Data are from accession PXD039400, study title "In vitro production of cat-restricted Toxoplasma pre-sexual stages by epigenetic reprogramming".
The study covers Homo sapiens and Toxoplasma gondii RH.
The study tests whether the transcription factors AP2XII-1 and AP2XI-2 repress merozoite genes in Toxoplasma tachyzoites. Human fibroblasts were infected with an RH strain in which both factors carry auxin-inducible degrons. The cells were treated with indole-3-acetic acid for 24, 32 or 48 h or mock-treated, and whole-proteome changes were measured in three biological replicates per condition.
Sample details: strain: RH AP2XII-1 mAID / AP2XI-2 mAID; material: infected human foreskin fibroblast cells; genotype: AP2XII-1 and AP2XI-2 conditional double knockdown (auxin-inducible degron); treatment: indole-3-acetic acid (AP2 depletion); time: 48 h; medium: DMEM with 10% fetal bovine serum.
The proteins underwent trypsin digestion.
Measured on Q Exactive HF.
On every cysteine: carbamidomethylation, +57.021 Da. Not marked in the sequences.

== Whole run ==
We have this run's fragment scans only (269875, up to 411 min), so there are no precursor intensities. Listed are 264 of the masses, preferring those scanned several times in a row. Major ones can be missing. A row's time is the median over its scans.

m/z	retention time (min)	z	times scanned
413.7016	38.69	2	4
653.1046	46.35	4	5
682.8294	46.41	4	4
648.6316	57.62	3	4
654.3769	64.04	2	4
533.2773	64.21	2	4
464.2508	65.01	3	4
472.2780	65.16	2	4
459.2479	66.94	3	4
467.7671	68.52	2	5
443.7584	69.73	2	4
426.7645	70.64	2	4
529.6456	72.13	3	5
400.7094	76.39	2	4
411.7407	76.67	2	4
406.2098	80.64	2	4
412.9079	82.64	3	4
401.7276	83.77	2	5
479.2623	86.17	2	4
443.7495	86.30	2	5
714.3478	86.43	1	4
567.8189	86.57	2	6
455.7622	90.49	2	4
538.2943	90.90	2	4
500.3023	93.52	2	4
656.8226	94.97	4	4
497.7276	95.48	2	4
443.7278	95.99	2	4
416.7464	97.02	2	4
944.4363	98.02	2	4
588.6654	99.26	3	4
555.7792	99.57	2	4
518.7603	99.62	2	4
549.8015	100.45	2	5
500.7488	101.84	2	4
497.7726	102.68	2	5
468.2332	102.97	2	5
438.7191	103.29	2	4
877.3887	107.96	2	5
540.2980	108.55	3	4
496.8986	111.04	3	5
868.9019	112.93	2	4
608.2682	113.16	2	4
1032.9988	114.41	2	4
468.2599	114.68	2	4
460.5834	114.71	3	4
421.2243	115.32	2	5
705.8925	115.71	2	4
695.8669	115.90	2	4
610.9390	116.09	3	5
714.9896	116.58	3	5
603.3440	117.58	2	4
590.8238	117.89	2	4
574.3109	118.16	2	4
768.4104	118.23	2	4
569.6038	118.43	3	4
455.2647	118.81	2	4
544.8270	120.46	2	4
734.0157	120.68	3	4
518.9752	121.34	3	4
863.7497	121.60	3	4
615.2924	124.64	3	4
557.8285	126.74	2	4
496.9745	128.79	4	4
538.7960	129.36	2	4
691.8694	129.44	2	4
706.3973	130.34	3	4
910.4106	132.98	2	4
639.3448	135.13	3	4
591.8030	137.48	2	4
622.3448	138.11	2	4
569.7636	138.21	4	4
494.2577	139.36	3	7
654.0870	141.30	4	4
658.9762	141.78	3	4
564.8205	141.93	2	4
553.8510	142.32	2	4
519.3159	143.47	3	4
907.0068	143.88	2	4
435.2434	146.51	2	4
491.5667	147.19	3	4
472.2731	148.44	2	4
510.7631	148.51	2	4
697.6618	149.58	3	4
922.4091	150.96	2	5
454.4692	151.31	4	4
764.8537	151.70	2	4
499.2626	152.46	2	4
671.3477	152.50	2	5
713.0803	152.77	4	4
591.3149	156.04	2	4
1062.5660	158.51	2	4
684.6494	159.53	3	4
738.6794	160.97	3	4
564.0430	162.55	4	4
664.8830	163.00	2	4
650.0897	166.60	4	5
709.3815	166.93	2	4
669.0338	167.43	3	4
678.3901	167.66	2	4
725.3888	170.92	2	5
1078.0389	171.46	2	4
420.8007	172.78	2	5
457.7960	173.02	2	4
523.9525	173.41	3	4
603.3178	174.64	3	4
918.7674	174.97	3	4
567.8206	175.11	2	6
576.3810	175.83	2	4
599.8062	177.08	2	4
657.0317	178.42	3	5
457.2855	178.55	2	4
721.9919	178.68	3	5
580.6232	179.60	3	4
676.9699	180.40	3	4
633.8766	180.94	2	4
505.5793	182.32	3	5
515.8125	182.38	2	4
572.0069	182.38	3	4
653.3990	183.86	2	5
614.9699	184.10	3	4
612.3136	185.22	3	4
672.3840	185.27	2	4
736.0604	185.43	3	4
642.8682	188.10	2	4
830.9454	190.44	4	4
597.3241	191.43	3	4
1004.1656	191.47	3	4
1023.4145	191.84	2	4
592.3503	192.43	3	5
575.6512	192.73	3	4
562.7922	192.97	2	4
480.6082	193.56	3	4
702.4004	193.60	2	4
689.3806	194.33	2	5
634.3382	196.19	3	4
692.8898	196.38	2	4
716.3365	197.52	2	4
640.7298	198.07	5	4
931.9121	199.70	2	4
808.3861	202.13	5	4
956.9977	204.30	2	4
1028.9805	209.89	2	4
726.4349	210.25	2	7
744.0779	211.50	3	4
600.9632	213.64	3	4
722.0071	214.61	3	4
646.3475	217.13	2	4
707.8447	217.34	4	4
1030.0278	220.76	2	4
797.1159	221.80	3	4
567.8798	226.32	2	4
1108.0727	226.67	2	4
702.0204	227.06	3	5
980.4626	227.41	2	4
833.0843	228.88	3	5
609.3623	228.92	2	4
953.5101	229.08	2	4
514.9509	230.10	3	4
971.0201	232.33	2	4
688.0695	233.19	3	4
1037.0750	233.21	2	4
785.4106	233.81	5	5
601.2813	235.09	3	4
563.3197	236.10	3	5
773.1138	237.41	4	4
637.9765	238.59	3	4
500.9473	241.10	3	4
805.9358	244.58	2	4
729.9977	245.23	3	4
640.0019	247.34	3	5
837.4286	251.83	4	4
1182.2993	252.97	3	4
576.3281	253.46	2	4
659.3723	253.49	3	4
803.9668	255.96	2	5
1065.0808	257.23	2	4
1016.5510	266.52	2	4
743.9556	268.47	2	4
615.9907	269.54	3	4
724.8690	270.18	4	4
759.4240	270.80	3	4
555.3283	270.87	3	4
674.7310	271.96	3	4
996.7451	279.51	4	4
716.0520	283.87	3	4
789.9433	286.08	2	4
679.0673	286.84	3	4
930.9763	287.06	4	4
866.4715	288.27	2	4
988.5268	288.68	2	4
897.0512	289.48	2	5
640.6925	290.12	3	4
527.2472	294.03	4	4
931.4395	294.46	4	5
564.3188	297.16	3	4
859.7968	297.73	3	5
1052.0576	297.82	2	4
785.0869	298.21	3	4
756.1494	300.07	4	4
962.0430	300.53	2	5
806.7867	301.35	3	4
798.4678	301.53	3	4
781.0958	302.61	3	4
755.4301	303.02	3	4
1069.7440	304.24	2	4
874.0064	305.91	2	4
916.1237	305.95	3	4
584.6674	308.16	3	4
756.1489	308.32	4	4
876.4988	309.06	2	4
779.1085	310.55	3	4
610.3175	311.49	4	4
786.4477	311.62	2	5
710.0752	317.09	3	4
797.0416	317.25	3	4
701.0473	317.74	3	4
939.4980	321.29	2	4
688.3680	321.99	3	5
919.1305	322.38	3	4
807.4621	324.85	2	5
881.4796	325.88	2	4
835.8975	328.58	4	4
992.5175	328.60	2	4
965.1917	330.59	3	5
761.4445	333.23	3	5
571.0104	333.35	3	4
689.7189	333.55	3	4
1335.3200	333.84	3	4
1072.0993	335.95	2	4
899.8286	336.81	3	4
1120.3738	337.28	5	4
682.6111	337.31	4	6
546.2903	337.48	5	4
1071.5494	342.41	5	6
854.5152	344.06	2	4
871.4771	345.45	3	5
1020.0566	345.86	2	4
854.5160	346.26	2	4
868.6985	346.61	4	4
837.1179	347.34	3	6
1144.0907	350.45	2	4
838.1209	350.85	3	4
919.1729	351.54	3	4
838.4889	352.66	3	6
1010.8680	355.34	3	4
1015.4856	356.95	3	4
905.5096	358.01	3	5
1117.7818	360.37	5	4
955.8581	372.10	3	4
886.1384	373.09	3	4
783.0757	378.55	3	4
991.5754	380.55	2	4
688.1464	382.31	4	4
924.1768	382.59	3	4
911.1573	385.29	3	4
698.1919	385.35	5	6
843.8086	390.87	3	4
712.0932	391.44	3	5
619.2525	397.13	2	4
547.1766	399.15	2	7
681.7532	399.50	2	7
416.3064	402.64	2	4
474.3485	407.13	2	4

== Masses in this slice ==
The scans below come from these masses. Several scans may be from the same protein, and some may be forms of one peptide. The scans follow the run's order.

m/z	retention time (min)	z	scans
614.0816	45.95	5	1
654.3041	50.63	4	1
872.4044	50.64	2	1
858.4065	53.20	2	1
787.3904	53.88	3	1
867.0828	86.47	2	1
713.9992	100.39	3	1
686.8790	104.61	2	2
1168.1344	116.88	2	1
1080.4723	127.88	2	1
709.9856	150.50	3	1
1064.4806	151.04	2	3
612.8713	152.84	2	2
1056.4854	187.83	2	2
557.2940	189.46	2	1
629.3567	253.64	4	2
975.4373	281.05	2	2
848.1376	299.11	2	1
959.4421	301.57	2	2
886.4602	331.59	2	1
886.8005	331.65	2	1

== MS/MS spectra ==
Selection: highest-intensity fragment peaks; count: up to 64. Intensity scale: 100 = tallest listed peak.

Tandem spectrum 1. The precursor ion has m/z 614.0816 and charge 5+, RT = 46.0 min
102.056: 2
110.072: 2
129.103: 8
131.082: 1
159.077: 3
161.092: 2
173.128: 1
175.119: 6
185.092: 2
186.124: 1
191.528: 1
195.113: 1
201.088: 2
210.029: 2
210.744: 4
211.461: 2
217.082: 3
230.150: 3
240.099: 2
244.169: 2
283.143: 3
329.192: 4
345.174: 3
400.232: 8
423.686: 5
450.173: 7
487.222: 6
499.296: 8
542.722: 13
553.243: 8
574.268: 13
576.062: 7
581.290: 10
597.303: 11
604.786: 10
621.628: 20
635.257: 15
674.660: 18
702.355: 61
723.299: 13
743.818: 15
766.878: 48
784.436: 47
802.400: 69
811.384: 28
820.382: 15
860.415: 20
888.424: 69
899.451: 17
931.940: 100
Putative IDs: {"TKDGDANNETSASGDAEGGRHPDEGVVAGPR": "90%"}
Protein: Uncharacterized protein (TGRH88_048430, A0A7J6JY96, Toxoplasma gondii)
Assigned peaks: 175.119 (y1), 329.192 (y3), 400.232 (y4), 499.296 (y5), 784.436 (y8), 899.451 (y9), 702.355 (y14++), 766.878 (y15++), 802.400 (y16++), 888.424 (y18++), 931.940 (y19++), 621.628 (y19+++), 230.150 (b2), 345.174 (b3), 723.299 (b22+++), 131.082 (int(SA-CO)), 159.077 (int(SA)), 201.088 (int(AE)), 102.056 (E immonium), 110.072 (H immonium)

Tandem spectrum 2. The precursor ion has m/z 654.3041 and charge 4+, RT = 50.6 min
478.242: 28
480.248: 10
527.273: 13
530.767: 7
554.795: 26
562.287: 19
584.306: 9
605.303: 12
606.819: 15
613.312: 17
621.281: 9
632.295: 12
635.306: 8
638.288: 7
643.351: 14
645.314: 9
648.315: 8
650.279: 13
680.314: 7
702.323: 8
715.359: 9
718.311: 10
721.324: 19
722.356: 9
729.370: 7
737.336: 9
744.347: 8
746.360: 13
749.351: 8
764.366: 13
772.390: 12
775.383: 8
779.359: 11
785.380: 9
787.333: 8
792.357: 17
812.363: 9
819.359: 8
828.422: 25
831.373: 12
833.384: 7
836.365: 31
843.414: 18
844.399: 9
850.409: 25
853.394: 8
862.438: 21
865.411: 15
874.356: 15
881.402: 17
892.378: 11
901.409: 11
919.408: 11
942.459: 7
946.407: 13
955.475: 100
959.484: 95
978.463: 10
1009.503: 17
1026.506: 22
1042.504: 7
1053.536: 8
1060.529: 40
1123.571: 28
Putative IDs: {"SGDKGEGSSSYNAASGVTPSEDDRLK": "60%", "anything else": "40%"}
Protein: Uncharacterized protein (TGRH88_048430, A0A7J6JY96, Toxoplasma gondii), if the peptide is right
Assigned peaks: 775.383 (y6), 862.438 (y7), 959.484 (y8), 480.248 (y8++), 1060.529 (y9), 530.767 (y9++), 718.311 (b8), 892.378 (b10), 844.399 (y7-H2O), 942.459 (y8-NH3), 1042.504 (y9-H2O), 853.394 (y16-NH3++), 787.333 (b9-H2O), 874.356 (b10-H2O), 819.359 (b18-H2O++)

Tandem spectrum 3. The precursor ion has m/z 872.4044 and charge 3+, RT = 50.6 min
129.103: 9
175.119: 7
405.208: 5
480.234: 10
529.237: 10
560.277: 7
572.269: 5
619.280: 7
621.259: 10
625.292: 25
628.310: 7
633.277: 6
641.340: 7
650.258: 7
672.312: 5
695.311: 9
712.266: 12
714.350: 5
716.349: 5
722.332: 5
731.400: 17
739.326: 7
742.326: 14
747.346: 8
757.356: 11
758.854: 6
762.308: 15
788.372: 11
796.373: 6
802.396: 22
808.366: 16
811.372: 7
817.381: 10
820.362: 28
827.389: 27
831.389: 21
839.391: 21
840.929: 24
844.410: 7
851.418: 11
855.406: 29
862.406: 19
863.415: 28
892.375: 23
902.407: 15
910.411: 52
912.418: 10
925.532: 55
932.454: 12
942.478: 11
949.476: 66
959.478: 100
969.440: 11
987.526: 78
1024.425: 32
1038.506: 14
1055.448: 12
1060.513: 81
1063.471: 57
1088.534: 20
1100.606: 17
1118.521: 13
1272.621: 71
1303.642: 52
Putative IDs: {"SGDKGEGSSSYNAASGVTPSEDDRLK as its M+1 isotope": "50%", "SGDKGEGSSSYN[Deamidated]AASGVTPSEDDRLK": "10%", "anything else": "40%"}
The 1 Da shift has two readings: isotope or deamidation.
Protein: Uncharacterized protein (TGRH88_048430, A0A7J6JY96, Toxoplasma gondii), if the peptide is right
Assigned peaks, taking the likeliest candidate: 959.478 (y8), 480.234 (y8++), 1060.513 (y9), 1303.642 (y12), 892.375 (b10), 1055.448 (b11), 129.103 (y1-H2O), 844.410 (y7-H2O), 714.350 (y14-H2O++)

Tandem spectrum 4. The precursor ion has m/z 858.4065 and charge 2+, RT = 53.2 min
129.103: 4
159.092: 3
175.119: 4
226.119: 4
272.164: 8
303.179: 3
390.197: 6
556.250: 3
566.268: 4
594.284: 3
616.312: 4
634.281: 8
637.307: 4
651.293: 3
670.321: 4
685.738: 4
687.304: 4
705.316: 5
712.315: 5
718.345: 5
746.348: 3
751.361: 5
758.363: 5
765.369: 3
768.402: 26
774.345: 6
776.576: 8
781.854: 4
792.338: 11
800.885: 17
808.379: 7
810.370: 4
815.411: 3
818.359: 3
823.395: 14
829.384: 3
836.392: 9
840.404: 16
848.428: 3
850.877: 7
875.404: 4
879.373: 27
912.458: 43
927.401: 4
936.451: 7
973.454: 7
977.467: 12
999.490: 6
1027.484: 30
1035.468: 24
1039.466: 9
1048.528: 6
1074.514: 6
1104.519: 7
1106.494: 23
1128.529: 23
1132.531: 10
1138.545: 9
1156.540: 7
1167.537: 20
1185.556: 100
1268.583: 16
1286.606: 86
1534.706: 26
Putative IDs: {"ATAWTGTDGSPEQAAPR": "90%"}
Protein: Uncharacterized protein (TGRH88_048430, A0A7J6JY96, Toxoplasma gondii)
Assigned peaks: 175.119 (y1), 768.402 (y7), 912.458 (y9), 1027.484 (y10), 1128.529 (y11), 1185.556 (y12), 1286.606 (y13), 556.250 (y11-NH3++), 1167.537 (y12-H2O), 1268.583 (y13-H2O), 226.119 (b3-H2O), 159.092 (W immonium)
Probably co-isolated: AAEESLVAQHTQAQAGVSSAEDAGDK (3+), giving 390.197 (y4), 792.338 (y8), 879.373 (y9), 1035.468 (y11), 1106.494 (y12), 1534.706 (y16)

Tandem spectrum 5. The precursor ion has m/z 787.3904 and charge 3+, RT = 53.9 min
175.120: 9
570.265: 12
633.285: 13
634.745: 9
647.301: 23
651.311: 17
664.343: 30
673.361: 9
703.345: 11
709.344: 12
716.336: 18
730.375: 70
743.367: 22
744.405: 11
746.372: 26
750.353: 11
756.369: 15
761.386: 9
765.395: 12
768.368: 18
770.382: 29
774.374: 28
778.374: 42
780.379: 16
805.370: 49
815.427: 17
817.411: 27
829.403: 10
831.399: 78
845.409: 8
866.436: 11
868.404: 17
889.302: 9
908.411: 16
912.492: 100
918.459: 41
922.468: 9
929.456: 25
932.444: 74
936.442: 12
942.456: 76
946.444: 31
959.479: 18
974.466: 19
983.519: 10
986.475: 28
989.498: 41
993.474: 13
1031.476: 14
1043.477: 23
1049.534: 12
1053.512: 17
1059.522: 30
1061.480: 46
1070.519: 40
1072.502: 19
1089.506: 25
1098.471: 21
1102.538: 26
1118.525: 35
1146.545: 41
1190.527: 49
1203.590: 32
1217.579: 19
Putative IDs: {"LPESVHPVAESGPQTGGENVAER": "90%"}
Protein: MORN repeat-containing protein (BN1205_010980, V5B1M5, Toxoplasma gondii)
Assigned peaks: 175.120 (y1), 774.374 (y7), 831.399 (y8), 932.444 (y9), 651.311 (y13++), 1203.590 (b12), 765.395 (b15++), 993.474 (b20++), 756.369 (y7-H2O), 1043.477 (y10-NH3), 912.492 (b9-H2O)
Probably co-isolated: DAAQEDEAIDEDVR (2+), giving 633.285 (y5), 746.372 (y6), 817.411 (y7), 946.444 (y8), 1061.480 (y9), 1190.527 (y10)

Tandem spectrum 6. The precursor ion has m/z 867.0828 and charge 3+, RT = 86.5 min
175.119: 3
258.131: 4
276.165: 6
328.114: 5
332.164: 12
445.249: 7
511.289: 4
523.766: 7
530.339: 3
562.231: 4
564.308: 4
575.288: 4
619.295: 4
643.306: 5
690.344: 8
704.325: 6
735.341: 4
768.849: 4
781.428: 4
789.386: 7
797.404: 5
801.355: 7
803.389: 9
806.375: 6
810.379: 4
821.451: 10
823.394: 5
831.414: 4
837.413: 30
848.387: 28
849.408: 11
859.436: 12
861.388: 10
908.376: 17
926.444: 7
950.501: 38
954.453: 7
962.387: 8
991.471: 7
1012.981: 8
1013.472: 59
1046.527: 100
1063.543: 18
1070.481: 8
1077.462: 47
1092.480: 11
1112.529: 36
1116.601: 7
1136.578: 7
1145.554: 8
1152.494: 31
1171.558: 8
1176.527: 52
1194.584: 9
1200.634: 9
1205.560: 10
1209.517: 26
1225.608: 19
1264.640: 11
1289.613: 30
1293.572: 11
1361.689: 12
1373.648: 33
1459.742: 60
Putative IDs: {"AIM[Oxidation]KDPDDHTVCHLLFANQTEK": "90%"}
Protein: NADH-cytochrome b5 reductase 3 (CYB5R3, P00387, Homo sapiens)
Assigned peaks: 619.295 (y5), 690.344 (y6), 837.413 (y7), 950.501 (y8), 1200.634 (y10), 1459.742 (y12), 1012.981 (y17++), 1070.481 (y18++), 332.164 (b3), 575.288 (b5), 511.289 (b5-CH4SO), 562.231 (b10-NH3++), 328.114 (int(DPD))

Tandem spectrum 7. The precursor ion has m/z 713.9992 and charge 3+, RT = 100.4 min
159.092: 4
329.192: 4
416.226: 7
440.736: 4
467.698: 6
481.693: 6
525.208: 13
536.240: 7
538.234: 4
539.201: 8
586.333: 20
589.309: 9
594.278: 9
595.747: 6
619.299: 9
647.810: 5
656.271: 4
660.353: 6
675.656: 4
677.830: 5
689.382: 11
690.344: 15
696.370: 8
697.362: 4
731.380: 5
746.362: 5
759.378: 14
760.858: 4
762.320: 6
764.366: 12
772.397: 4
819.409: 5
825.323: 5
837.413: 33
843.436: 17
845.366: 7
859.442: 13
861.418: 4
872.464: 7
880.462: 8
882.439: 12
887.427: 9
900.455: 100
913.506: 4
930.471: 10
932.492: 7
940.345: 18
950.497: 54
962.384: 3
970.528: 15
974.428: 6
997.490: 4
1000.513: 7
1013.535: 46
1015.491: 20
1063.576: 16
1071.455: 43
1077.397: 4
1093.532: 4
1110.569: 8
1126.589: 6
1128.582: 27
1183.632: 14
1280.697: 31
Relative to scan 6, this peptide measures about 459.25 Da lighter. The peaks in common include that scan's y5, y6, y7 and y8.
Putative IDs: {"DPDDHTVCHLLFANQTEK": "90%"}
Protein: NADH-cytochrome b5 reductase 3 (CYB5R3, P00387, Homo sapiens)
Assigned peaks: 619.299 (y5), 690.344 (y6), 837.413 (y7), 950.497 (y8), 1063.576 (y9), 675.656 (y17+++), 940.345 (b8), 1077.397 (b9), 539.201 (b9++), 595.747 (b10++), 819.409 (y7-H2O), 932.492 (y8-H2O), 1183.632 (y10-NH3), 772.397 (y13-NH3++), 762.320 (b7-H2O)
Probably co-isolated: GAQGPAGPAGPPGLIGEQGISGPR (3+), giving 329.192 (y3), 416.226 (y4), 586.333 (y6), 764.366 (b10), 843.436 (y8), 861.418 (b11), 900.455 (y9), 1013.535 (y10), 1015.491 (b13), 1128.582 (b14), 1280.697 (y13)

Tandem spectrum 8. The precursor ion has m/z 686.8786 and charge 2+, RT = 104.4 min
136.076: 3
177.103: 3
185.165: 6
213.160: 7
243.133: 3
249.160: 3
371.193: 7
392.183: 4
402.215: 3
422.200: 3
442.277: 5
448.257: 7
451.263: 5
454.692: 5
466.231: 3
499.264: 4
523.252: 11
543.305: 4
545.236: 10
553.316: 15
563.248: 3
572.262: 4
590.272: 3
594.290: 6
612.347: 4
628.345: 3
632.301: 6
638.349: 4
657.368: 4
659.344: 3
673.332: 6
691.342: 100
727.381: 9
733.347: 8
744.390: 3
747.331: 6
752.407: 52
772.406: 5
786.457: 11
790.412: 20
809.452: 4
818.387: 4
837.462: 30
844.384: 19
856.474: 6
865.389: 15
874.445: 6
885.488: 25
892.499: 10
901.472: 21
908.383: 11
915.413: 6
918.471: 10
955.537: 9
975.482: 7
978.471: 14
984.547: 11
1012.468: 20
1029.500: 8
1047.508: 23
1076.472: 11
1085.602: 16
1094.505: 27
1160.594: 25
Putative IDs: {"VLLEQVPAGGFDK": "99%"}
Protein: Membrane protein, putative (BN1205_066710, B9PMH7, Toxoplasma gondii)
Assigned peaks: 466.231 (y4), 523.252 (y5), 594.290 (y6), 691.342 (y7), 790.412 (y8), 918.471 (y9), 1047.508 (y10), 1160.594 (y11), 213.160 (b2), 392.183 (y3-NH3), 673.332 (y7-H2O), 772.406 (y8-H2O), 1029.500 (y10-H2O), 628.345 (y12-H2O++), 185.165 (a2), 371.193 (int(LEQ)), 545.236 (int(PAGGFD))
Probably co-isolated: KGFIGPGIDVPAPDM[Oxidation]STGER (3+), giving 885.488 (b9), 908.383 (y8), 984.547 (b10), 1076.472 (y10)

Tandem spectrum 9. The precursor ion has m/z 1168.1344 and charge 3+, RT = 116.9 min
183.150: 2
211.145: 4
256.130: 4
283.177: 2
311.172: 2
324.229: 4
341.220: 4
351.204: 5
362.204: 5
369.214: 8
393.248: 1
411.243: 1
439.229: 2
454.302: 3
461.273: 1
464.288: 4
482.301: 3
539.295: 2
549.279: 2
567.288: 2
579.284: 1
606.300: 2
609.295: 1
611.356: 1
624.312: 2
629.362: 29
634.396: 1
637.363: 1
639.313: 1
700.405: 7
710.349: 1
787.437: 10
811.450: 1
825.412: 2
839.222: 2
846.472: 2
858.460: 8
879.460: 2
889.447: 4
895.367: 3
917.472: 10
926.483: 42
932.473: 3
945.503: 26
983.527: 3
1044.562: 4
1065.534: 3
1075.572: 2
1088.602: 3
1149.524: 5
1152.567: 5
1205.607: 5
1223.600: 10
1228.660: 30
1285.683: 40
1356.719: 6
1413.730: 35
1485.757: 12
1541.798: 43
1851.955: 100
Putative IDs: no peptide assigned

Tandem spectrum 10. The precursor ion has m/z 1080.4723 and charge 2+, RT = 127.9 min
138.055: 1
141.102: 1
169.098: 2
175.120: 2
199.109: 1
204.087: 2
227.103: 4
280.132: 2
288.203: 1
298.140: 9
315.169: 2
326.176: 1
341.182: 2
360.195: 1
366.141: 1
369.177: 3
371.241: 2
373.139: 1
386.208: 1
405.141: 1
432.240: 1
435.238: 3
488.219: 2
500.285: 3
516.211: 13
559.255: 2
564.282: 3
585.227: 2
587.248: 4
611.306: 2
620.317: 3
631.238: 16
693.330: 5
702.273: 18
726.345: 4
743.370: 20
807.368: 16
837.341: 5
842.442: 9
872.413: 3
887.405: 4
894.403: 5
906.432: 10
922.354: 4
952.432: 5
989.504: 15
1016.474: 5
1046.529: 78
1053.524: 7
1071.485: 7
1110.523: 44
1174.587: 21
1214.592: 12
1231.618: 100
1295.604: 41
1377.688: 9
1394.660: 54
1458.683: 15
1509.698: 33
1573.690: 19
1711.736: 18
Putative IDs: {"APEAW[Dioxidation]DYGQGFVNEEM[Oxidation]IR": "90%"}
Protein: NADH-cytochrome b5 reductase 3 (CYB5R3, P00387, Homo sapiens)
Assigned peaks: 175.120 (y1), 288.203 (y2), 435.238 (y3), 564.282 (y4), 693.330 (y5), 807.368 (y6), 906.432 (y7), 1110.523 (y9), 1295.604 (y11), 1458.683 (y12), 1573.690 (y13), 169.098 (b2), 298.140 (b3), 369.177 (b4), 587.248 (b5), 702.273 (b6), 922.354 (b8), 371.241 (y3-CH4SO), 500.285 (y4-CH4SO), 743.370 (y6-CH4SO), 842.442 (y7-CH4SO), 989.504 (y8-CH4SO), 1046.529 (y9-CH4SO), 1174.587 (y10-CH4SO), 1509.698 (y13-CH4SO), 280.132 (b3-H2O), 141.102 (a2), 341.182 (a4), 559.255 (a5), 373.139 (int(NEE)), 405.141 (int(AW[Dioxidation]D)), 516.211 (int(PEAW[Dioxidation])), 631.238 (int(PEAW[Dioxidation]D))

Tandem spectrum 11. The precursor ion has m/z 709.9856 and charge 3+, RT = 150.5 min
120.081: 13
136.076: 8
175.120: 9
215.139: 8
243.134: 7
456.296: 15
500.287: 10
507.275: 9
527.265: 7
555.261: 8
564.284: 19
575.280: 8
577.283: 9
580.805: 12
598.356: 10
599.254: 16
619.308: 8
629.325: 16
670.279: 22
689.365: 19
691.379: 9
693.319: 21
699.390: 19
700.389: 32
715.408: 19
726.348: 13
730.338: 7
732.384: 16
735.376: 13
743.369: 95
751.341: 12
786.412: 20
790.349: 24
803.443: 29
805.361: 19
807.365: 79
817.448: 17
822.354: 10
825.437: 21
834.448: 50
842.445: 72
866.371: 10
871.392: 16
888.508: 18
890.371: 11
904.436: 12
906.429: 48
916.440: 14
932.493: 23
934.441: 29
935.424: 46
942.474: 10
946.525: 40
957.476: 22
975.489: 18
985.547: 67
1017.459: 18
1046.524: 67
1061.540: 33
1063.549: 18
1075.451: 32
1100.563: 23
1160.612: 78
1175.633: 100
Relative to scan 10, this peptide measures about 32.00 Da lighter. Recurring here: scan 10's y1, y4, y5, y6 and y7. Moved by the same mass: scan 10's b5 to 555.261, b6 to 670.279, b8 to 890.371.
Putative IDs: {"APEAWDYGQGFVNEEM[Oxidation]IR": "99%"}
Protein: NADH-cytochrome b5 reductase 3 (CYB5R3, P00387, Homo sapiens)
Assigned peaks: 175.120 (y1), 564.284 (y4), 693.319 (y5), 807.365 (y6), 906.429 (y7), 527.265 (y8++), 555.261 (b5), 670.279 (b6), 890.371 (b8), 1075.451 (b10), 500.287 (y4-CH4SO), 629.325 (y5-CH4SO), 743.369 (y6-CH4SO), 790.349 (y6-NH3), 842.445 (y7-CH4SO), 1046.524 (y9-CH4SO), 871.392 (y14-H2O++), 120.081 (F immonium), 136.076 (Y immonium)

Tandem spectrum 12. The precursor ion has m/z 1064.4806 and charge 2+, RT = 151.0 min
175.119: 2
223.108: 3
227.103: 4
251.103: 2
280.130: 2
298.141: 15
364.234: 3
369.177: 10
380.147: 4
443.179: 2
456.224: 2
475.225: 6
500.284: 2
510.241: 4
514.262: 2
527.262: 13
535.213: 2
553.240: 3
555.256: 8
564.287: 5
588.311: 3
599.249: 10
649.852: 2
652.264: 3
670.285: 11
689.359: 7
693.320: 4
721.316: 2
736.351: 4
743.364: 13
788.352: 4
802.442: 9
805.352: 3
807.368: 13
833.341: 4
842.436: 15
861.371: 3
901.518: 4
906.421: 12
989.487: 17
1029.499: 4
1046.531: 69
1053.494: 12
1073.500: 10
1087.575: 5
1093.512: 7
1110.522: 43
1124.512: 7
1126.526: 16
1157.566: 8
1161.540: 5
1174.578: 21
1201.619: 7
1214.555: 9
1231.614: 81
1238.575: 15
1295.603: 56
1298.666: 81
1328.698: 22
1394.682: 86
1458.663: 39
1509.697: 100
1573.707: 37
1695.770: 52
Same neutral mass as scan 11, in a different charge state. Recurring here: that scan's b5, b6, y1, y4, y5, y6 and y7.
Putative IDs: {"APEAWDYGQGFVNEEM[Oxidation]IR": "99%"}
Protein: NADH-cytochrome b5 reductase 3 (CYB5R3, P00387, Homo sapiens)
Assigned peaks: 175.119 (y1), 564.287 (y4), 693.320 (y5), 807.368 (y6), 906.421 (y7), 1053.494 (y8), 1110.522 (y9), 1238.575 (y10), 1295.603 (y11), 1458.663 (y12), 1573.707 (y13), 298.141 (b3), 369.177 (b4), 555.256 (b5), 670.285 (b6), 833.341 (b7), 500.284 (y4-CH4SO), 743.364 (y6-CH4SO), 842.436 (y7-CH4SO), 1046.531 (y9-CH4SO), 1093.512 (y9-NH3), 1174.578 (y10-CH4SO), 721.316 (y12-NH3++), 1509.697 (y13-CH4SO), 1695.770 (y14-CH4SO), 280.130 (b3-H2O), 652.264 (b6-H2O), 527.262 (a5), 805.352 (a7), 599.249 (int(PEAWD))

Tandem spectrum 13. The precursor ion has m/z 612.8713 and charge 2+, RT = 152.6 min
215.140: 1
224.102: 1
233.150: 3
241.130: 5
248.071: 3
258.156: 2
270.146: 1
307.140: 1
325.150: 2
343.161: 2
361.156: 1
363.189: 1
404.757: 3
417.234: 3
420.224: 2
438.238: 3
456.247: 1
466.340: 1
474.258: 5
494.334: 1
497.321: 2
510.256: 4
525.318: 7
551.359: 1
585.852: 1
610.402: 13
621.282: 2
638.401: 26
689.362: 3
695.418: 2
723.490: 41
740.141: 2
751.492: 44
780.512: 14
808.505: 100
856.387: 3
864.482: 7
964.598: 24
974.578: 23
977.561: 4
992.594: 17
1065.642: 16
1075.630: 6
Putative IDs: {"TRPGLLLGPSTL": "99%"}
Protein: Membrane protein, putative (BN1205_066710, B9PMH7, Toxoplasma gondii)
Assigned peaks: 233.150 (y2), 417.234 (y4), 474.258 (y5), 258.156 (b2), 525.318 (b5), 638.401 (b6), 751.492 (b7), 808.505 (b8), 404.757 (b8++), 992.594 (b10), 215.140 (y2-H2O), 456.247 (y5-H2O), 241.130 (b2-NH3), 974.578 (b10-H2O), 1075.630 (b11-H2O), 497.321 (a5), 610.402 (a6), 723.490 (a7), 780.512 (a8), 964.598 (a10), 343.161 (int(GPST)), 494.334 (int(PGLLL)), 551.359 (int(PGLLLG))

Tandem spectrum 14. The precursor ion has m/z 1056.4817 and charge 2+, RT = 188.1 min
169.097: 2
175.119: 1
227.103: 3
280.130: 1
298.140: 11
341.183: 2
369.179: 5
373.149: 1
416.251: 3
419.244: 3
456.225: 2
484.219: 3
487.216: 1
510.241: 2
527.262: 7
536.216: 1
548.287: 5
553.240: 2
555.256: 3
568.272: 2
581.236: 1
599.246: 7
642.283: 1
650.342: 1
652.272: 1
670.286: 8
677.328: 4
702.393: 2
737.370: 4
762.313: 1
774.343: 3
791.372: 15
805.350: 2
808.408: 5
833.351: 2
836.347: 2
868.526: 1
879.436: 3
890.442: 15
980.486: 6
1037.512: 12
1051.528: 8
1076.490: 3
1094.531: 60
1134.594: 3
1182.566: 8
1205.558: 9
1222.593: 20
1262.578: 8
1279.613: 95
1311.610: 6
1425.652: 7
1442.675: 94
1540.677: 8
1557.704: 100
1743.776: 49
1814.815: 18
Relative to scan 11, the neutral mass is about 15.99 Da lighter. Shared peaks include that scan's b5, b6 and y1. Shifted by that mass: scan 11's y4 to 548.287, y5 to 677.328, y6 to 791.372, y7 to 890.442.
Putative IDs: {"APEAWDYGQGFVNEEMIR": "99%"}
Protein: NADH-cytochrome b5 reductase 3 (CYB5R3, P00387, Homo sapiens)
Assigned peaks: 175.119 (y1), 419.244 (y3), 548.287 (y4), 677.328 (y5), 791.372 (y6), 890.442 (y7), 1037.512 (y8), 1094.531 (y9), 1222.593 (y10), 1279.613 (y11), 1442.675 (y12), 1557.704 (y13), 1743.776 (y14), 1814.815 (y15), 169.097 (b2), 298.140 (b3), 369.179 (b4), 555.256 (b5), 670.286 (b6), 833.351 (b7), 774.343 (y6-NH3), 1205.558 (y10-NH3), 1262.578 (y11-NH3), 1425.652 (y12-NH3), 1540.677 (y13-NH3), 280.130 (b3-H2O), 652.272 (b6-H2O), 341.183 (a4), 527.262 (a5), 805.350 (a7), 227.103 (int(PE)), 373.149 (int(AWD)), 484.219 (int(PEAW)), 536.216 (int(AWDY)), 599.246 (int(PEAWD)), 762.313 (int(PEAWDY))

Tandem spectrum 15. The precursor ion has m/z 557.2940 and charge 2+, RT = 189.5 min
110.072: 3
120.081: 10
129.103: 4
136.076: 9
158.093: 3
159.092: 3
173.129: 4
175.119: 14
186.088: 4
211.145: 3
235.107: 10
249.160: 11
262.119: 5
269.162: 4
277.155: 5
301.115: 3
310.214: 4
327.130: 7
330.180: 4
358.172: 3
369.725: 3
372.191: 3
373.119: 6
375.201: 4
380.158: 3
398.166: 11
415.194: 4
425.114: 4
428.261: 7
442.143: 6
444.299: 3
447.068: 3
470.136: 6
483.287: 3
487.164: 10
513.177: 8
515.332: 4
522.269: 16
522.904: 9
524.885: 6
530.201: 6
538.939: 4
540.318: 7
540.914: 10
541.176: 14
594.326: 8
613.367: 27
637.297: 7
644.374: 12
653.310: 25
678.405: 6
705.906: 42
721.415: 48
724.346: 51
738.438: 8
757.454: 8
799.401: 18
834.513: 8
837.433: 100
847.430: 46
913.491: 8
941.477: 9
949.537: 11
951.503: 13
Putative IDs: {"YLLAMFAER": "99%"}
Protein: Uncharacterized protein (TGRH88_048430, A0A7J6JY96, Toxoplasma gondii)
Assigned peaks: 175.119 (y1), 375.201 (y3), 522.269 (y4), 653.310 (y5), 724.346 (y6), 837.433 (y7), 277.155 (b2), 158.093 (y1-NH3), 358.172 (y3-NH3), 249.160 (a2), 120.081 (F immonium), 136.076 (Y immonium)

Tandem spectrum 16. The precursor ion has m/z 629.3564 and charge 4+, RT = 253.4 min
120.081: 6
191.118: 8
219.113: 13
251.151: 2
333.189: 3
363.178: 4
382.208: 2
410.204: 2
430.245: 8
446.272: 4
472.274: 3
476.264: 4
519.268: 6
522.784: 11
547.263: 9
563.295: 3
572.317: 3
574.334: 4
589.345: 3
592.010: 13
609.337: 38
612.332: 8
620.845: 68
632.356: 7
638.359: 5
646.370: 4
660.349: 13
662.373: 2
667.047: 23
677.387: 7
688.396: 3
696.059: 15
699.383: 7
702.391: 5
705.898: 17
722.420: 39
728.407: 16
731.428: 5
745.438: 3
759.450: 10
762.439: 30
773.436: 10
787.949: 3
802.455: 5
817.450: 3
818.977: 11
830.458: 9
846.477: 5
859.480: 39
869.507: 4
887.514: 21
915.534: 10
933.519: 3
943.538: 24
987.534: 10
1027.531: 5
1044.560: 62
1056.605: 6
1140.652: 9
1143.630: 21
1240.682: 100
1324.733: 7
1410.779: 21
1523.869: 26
Putative IDs: {"FALPSPQHILGLPVGQHIYLSAR": "99%"}
Protein: NADH-cytochrome b5 reductase 3 (CYB5R3, P00387, Homo sapiens)
Assigned peaks: 333.189 (y3), 446.272 (y4), 609.337 (y5), 722.420 (y6), 859.480 (y7), 430.245 (y7++), 987.534 (y8), 1044.560 (y9), 522.784 (y9++), 1143.630 (y10), 572.317 (y10++), 1240.682 (y11), 620.845 (y11++), 677.387 (y12++), 1410.779 (y13), 705.898 (y13++), 1523.869 (y14), 762.439 (y14++), 818.977 (y15++), 887.514 (y16++), 592.010 (y16+++), 667.047 (y18+++), 696.059 (y19+++), 728.407 (y20+++), 219.113 (b2), 1027.531 (y9-NH3), 612.332 (y11-NH3++), 191.118 (a2), 251.151 (int(HI)), 363.178 (int(PQH)), 382.208 (int(PVGQ)), 410.204 (int(PSPQ)), 476.264 (int(PQHI)), 519.268 (int(PVGQH)), 547.263 (int(PSPQH)), 589.345 (int(PQHIL)), 632.356 (int(PVGQHI)), 646.370 (int(PQHILG)), 660.349 (int(PSPQHI)), 120.081 (F immonium)

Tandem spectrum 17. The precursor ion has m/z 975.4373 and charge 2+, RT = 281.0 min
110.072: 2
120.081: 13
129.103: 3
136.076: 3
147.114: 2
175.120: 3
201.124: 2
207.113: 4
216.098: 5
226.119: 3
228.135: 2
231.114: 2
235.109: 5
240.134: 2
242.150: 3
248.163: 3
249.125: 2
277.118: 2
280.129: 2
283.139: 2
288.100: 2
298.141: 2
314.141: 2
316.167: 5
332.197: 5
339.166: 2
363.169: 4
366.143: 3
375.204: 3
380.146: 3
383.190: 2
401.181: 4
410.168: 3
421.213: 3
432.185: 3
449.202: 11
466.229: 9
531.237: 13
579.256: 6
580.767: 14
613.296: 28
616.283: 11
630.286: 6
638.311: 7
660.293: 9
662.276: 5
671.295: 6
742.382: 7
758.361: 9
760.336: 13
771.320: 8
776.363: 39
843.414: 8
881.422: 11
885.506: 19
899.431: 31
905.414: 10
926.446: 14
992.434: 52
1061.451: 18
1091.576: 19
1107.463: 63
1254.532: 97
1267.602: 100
Putative IDs: {"VSFSQFFDSEYFW[Dioxidation]TK": "90%"}
Protein: Membrane protein, putative (BN1205_066710, B9PMH7, Toxoplasma gondii)
Assigned peaks: 147.114 (y1), 248.163 (y2), 466.229 (y3), 613.296 (y4), 776.363 (y5), 905.414 (y6), 992.434 (y7), 1107.463 (y8), 1254.532 (y9), 421.213 (b4), 843.414 (b7), 129.103 (y1-H2O), 449.202 (y3-NH3), 758.361 (y5-H2O), 316.167 (b3-H2O), 207.113 (int(SF-CO)), 216.098 (int(SQ)), 235.109 (int(SF)), 363.169 (int(FSQ)), 366.143 (int(FW[Dioxidation])), 380.146 (int(SEY)), 120.081 (F immonium), 136.076 (Y immonium)

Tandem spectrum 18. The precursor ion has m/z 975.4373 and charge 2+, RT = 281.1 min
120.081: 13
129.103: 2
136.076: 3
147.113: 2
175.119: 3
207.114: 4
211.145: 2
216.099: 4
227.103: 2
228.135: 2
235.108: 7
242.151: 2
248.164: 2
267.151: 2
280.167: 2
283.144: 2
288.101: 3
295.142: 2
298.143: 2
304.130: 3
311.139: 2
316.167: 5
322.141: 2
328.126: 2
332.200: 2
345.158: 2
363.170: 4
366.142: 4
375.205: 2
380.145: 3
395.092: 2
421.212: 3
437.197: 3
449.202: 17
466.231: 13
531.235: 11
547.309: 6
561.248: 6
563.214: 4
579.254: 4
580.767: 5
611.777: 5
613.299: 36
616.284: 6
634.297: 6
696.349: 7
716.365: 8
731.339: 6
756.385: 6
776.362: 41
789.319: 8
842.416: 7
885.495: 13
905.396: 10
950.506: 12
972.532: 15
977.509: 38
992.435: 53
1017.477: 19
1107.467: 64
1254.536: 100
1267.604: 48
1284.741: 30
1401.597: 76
Same precursor as scan 17 and at about the same time. Shared peaks include that scan's y2, y3, y4, y5, y6, y7, y8 and y9.
Putative IDs: {"VSFSQFFDSEYFW[Dioxidation]TK": "90%"}
Protein: Membrane protein, putative (BN1205_066710, B9PMH7, Toxoplasma gondii)
Assigned peaks: 147.113 (y1), 248.164 (y2), 466.231 (y3), 613.299 (y4), 776.362 (y5), 905.396 (y6), 992.435 (y7), 1107.467 (y8), 1254.536 (y9), 1401.597 (y10), 421.212 (b4), 696.349 (b6), 129.103 (y1-H2O), 449.202 (y3-NH3), 316.167 (b3-H2O), 207.114 (int(SF-CO)), 216.099 (int(SQ)), 235.108 (int(SF)), 267.151 (int(FF-CO)), 283.144 (int(YF-CO)), 295.142 (int(FF)), 304.130 (int(SFS-H2O)), 311.139 (int(YF)), 322.141 (int(SFS)), 345.158 (int(FSQ-H2O)), 363.170 (int(FSQ)), 380.145 (int(SEY)), 120.081 (F immonium), 136.076 (Y immonium)

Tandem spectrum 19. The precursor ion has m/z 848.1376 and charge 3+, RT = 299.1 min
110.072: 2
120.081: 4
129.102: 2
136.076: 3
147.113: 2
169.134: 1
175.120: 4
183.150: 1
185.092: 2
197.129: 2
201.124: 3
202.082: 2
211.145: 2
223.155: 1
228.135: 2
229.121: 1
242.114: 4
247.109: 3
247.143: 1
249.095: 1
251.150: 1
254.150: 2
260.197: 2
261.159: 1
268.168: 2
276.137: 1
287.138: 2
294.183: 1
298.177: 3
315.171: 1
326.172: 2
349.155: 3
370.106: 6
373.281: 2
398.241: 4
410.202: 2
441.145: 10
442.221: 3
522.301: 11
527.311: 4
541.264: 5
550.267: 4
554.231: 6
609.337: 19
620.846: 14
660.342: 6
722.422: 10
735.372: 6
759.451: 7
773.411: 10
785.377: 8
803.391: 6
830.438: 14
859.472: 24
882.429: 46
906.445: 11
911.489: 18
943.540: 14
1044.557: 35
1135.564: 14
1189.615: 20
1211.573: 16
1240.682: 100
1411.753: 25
Putative IDs: {"[Formyl]-FALPSPQHILGLPVGQHIYLSAR": "35%", "anything else": "65%"}
Protein: NADH-cytochrome b5 reductase 3 (CYB5R3, P00387, Homo sapiens), if the peptide is right
Assigned peaks: 175.120 (y1), 609.337 (y5), 722.422 (y6), 859.472 (y7), 1044.557 (y9), 1240.682 (y11), 620.846 (y11++), 247.109 (b2), 906.445 (b8), 169.134 (int(PV-CO)), 183.150 (int(LP-CO)), 185.092 (int(PS)), 197.129 (int(PV)), 201.124 (int(LS)), 211.145 (int(LP)), 223.155 (int(HI-CO)), 251.150 (int(HI)), 254.150 (int(PVG)), 268.168 (int(GLP)), 298.177 (int(LPS)), 410.202 (int(PSPQ)), 110.072 (H immonium), 120.081 (F immonium), 136.076 (Y immonium)

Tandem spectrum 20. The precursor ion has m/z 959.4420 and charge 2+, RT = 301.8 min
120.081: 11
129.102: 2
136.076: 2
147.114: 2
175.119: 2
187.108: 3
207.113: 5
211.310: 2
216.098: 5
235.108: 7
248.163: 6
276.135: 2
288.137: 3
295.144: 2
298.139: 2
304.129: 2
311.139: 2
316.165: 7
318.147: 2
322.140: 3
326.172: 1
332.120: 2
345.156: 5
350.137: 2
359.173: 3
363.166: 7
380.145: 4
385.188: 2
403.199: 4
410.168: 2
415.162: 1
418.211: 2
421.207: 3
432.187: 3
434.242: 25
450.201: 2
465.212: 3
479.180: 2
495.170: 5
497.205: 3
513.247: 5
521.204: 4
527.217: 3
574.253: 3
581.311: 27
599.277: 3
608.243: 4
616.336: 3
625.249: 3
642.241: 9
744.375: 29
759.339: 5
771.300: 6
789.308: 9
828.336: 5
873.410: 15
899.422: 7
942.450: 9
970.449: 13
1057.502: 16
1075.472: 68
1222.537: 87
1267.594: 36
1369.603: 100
Relative to scan 17, this peptide measures about 31.99 Da lighter. Recurring here: scan 17's b4, y1 and y2. Shifted by that mass: that scan's y3 to 434.242, y4 to 581.311, y5 to 744.375, y6 to 873.410, y8 to 1075.472.
Putative IDs: {"VSFSQFFDSEYFWTK": "99%"}
Protein: Membrane protein, putative (BN1205_066710, B9PMH7, Toxoplasma gondii)
Assigned peaks: 147.114 (y1), 248.163 (y2), 434.242 (y3), 581.311 (y4), 744.375 (y5), 873.410 (y6), 1075.472 (y8), 1222.537 (y9), 1369.603 (y10), 187.108 (b2), 421.207 (b4), 129.102 (y1-H2O), 942.450 (y7-H2O), 316.165 (b3-H2O), 403.199 (b4-H2O), 207.113 (int(SF-CO)), 216.098 (int(SQ)), 235.108 (int(SF)), 276.135 (int(QF)), 288.137 (int(WT)), 295.144 (int(FF)), 304.129 (int(SFS-H2O)), 311.139 (int(YF)), 322.140 (int(SFS)), 345.156 (int(FSQ-H2O)), 350.137 (int(FDS)), 363.166 (int(FSQ)), 380.145 (int(SEY)), 450.201 (int(SFSQ)), 479.180 (int(FDSE)), 495.170 (int(DSEY)), 497.205 (int(FFDS)), 527.217 (int(SEYF)), 120.081 (F immonium), 136.076 (Y immonium)

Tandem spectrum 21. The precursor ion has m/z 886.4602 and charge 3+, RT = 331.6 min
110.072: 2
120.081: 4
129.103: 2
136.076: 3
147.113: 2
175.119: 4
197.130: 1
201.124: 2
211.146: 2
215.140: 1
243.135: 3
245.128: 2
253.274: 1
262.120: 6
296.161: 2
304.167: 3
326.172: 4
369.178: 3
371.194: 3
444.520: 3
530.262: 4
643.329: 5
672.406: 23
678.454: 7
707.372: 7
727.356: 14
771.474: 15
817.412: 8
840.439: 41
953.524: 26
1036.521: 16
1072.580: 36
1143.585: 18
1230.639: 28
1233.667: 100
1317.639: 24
Putative IDs: {"HGAGVFSALIADSISSADADVPSLLSR as its M+1 isotope": "90%"}
Protein: MORN repeat-containing protein (BN1205_010980, V5B1M5, Toxoplasma gondii)
Assigned peaks: 175.119 (y1), 672.406 (y6), 771.474 (y7), 1230.639 (y12), 727.356 (b8), 840.439 (b9), 953.524 (b10), 245.128 (y2-NH3), 707.372 (y14-NH3++), 197.130 (int(VP)), 201.124 (int(SI)), 304.167 (int(GVF)), 110.072 (H immonium), 120.081 (F immonium)

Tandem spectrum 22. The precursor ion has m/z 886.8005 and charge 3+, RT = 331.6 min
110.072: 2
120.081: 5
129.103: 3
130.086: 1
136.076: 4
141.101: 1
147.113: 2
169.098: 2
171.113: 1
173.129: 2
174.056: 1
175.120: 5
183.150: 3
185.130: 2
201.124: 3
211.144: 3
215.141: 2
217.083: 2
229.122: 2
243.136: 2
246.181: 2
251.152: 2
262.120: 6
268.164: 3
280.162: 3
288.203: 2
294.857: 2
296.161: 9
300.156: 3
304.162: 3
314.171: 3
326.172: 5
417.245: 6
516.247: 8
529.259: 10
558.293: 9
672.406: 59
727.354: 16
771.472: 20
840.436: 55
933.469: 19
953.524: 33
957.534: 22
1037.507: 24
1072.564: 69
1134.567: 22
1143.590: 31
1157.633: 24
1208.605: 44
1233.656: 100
Putative IDs: {"HGAGVFSALIADSISSADADVPSLLSR as its M+2 isotope": "90%"}
Protein: MORN repeat-containing protein (BN1205_010980, V5B1M5, Toxoplasma gondii)
Assigned peaks: 175.120 (y1), 672.406 (y6), 771.472 (y7), 957.534 (y9), 1072.564 (y10), 1143.590 (y11), 727.354 (b8), 840.436 (b9), 953.524 (b10), 1208.605 (b13-H2O), 173.129 (int(SI-CO)), 185.130 (int(AL)), 201.124 (int(SI)), 300.156 (int(IAD)), 110.072 (H immonium), 120.081 (F immonium)

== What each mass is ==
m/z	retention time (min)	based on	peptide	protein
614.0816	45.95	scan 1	TKDGDANNETSASGDAEGGRHPDEGVVAGPR	Uncharacterized protein (A0A7J6JY96)
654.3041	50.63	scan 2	SGDKGEGSSSYNAASGVTPSEDDRLK (uncertain)	Uncharacterized protein (A0A7J6JY96), if the peptide is right
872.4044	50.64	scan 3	SGDKGEGSSSYNAASGVTPSEDDRLK as its M+1 isotope (only a guess)	Uncharacterized protein (A0A7J6JY96), if the peptide is right
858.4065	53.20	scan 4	ATAWTGTDGSPEQAAPR	Uncharacterized protein (A0A7J6JY96)
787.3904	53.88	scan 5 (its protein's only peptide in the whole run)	LPESVHPVAESGPQTGGENVAER	MORN repeat-containing protein (V5B1M5) (rests on one peptide)
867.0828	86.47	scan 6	AIM[Oxidation]KDPDDHTVCHLLFANQTEK	CYB5R3
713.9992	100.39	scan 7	DPDDHTVCHLLFANQTEK	CYB5R3
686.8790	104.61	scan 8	VLLEQVPAGGFDK	Membrane protein, putative (B9PMH7)
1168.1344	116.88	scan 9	no label	-
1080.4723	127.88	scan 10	APEAW[Dioxidation]DYGQGFVNEEM[Oxidation]IR	CYB5R3
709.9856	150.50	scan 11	APEAWDYGQGFVNEEM[Oxidation]IR	CYB5R3
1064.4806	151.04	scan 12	APEAWDYGQGFVNEEM[Oxidation]IR	CYB5R3
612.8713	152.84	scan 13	TRPGLLLGPSTL	Membrane protein, putative (B9PMH7)
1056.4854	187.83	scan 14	APEAWDYGQGFVNEEMIR	CYB5R3
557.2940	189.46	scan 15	YLLAMFAER	Uncharacterized protein (A0A7J6JY96)
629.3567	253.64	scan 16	FALPSPQHILGLPVGQHIYLSAR	CYB5R3
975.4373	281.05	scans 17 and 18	VSFSQFFDSEYFW[Dioxidation]TK	Membrane protein, putative (B9PMH7)
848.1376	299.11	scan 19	[Formyl]-FALPSPQHILGLPVGQHIYLSAR (only a guess)	CYB5R3, if the peptide is right
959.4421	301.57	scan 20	VSFSQFFDSEYFWTK	Membrane protein, putative (B9PMH7)
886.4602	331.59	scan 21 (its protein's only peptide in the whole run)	HGAGVFSALIADSISSADADVPSLLSR as its M+1 isotope	MORN repeat-containing protein (V5B1M5) (rests on one peptide)
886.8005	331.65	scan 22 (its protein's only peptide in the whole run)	HGAGVFSALIADSISSADADVPSLLSR as its M+2 isotope	MORN repeat-containing protein (V5B1M5) (rests on one peptide)

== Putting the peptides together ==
- Scans 1, 4 and 15: 3 peptides of Uncharacterized protein (TGRH88_048430, A0A7J6JY96, Toxoplasma gondii). These scans cover residues 827-835, 1185-1215 and 1365-1381 of its 1383 residues. Scans 2 and 3 may belong here too.
- Scans 5, 21 and 22: 2 peptides of MORN repeat-containing protein (BN1205_010980, V5B1M5, Toxoplasma gondii). These scans cover residues 460-482 and 1601-1627 of its 1874 residues.
- Scans 6, 7, 10, 11, 12, 14 and 16: 4 peptides of NADH-cytochrome b5 reductase 3 (CYB5R3, P00387, Homo sapiens). These scans cover residues 62-84, 193-214 and 242-259 of its 301 residues. Scan 19 may belong here too.
- Scans 8, 13, 17, 18 and 20: 3 peptides of Membrane protein, putative (BN1205_066710, B9PMH7, Toxoplasma gondii). These scans cover residues 33-47 and 104-128 of its 128 residues.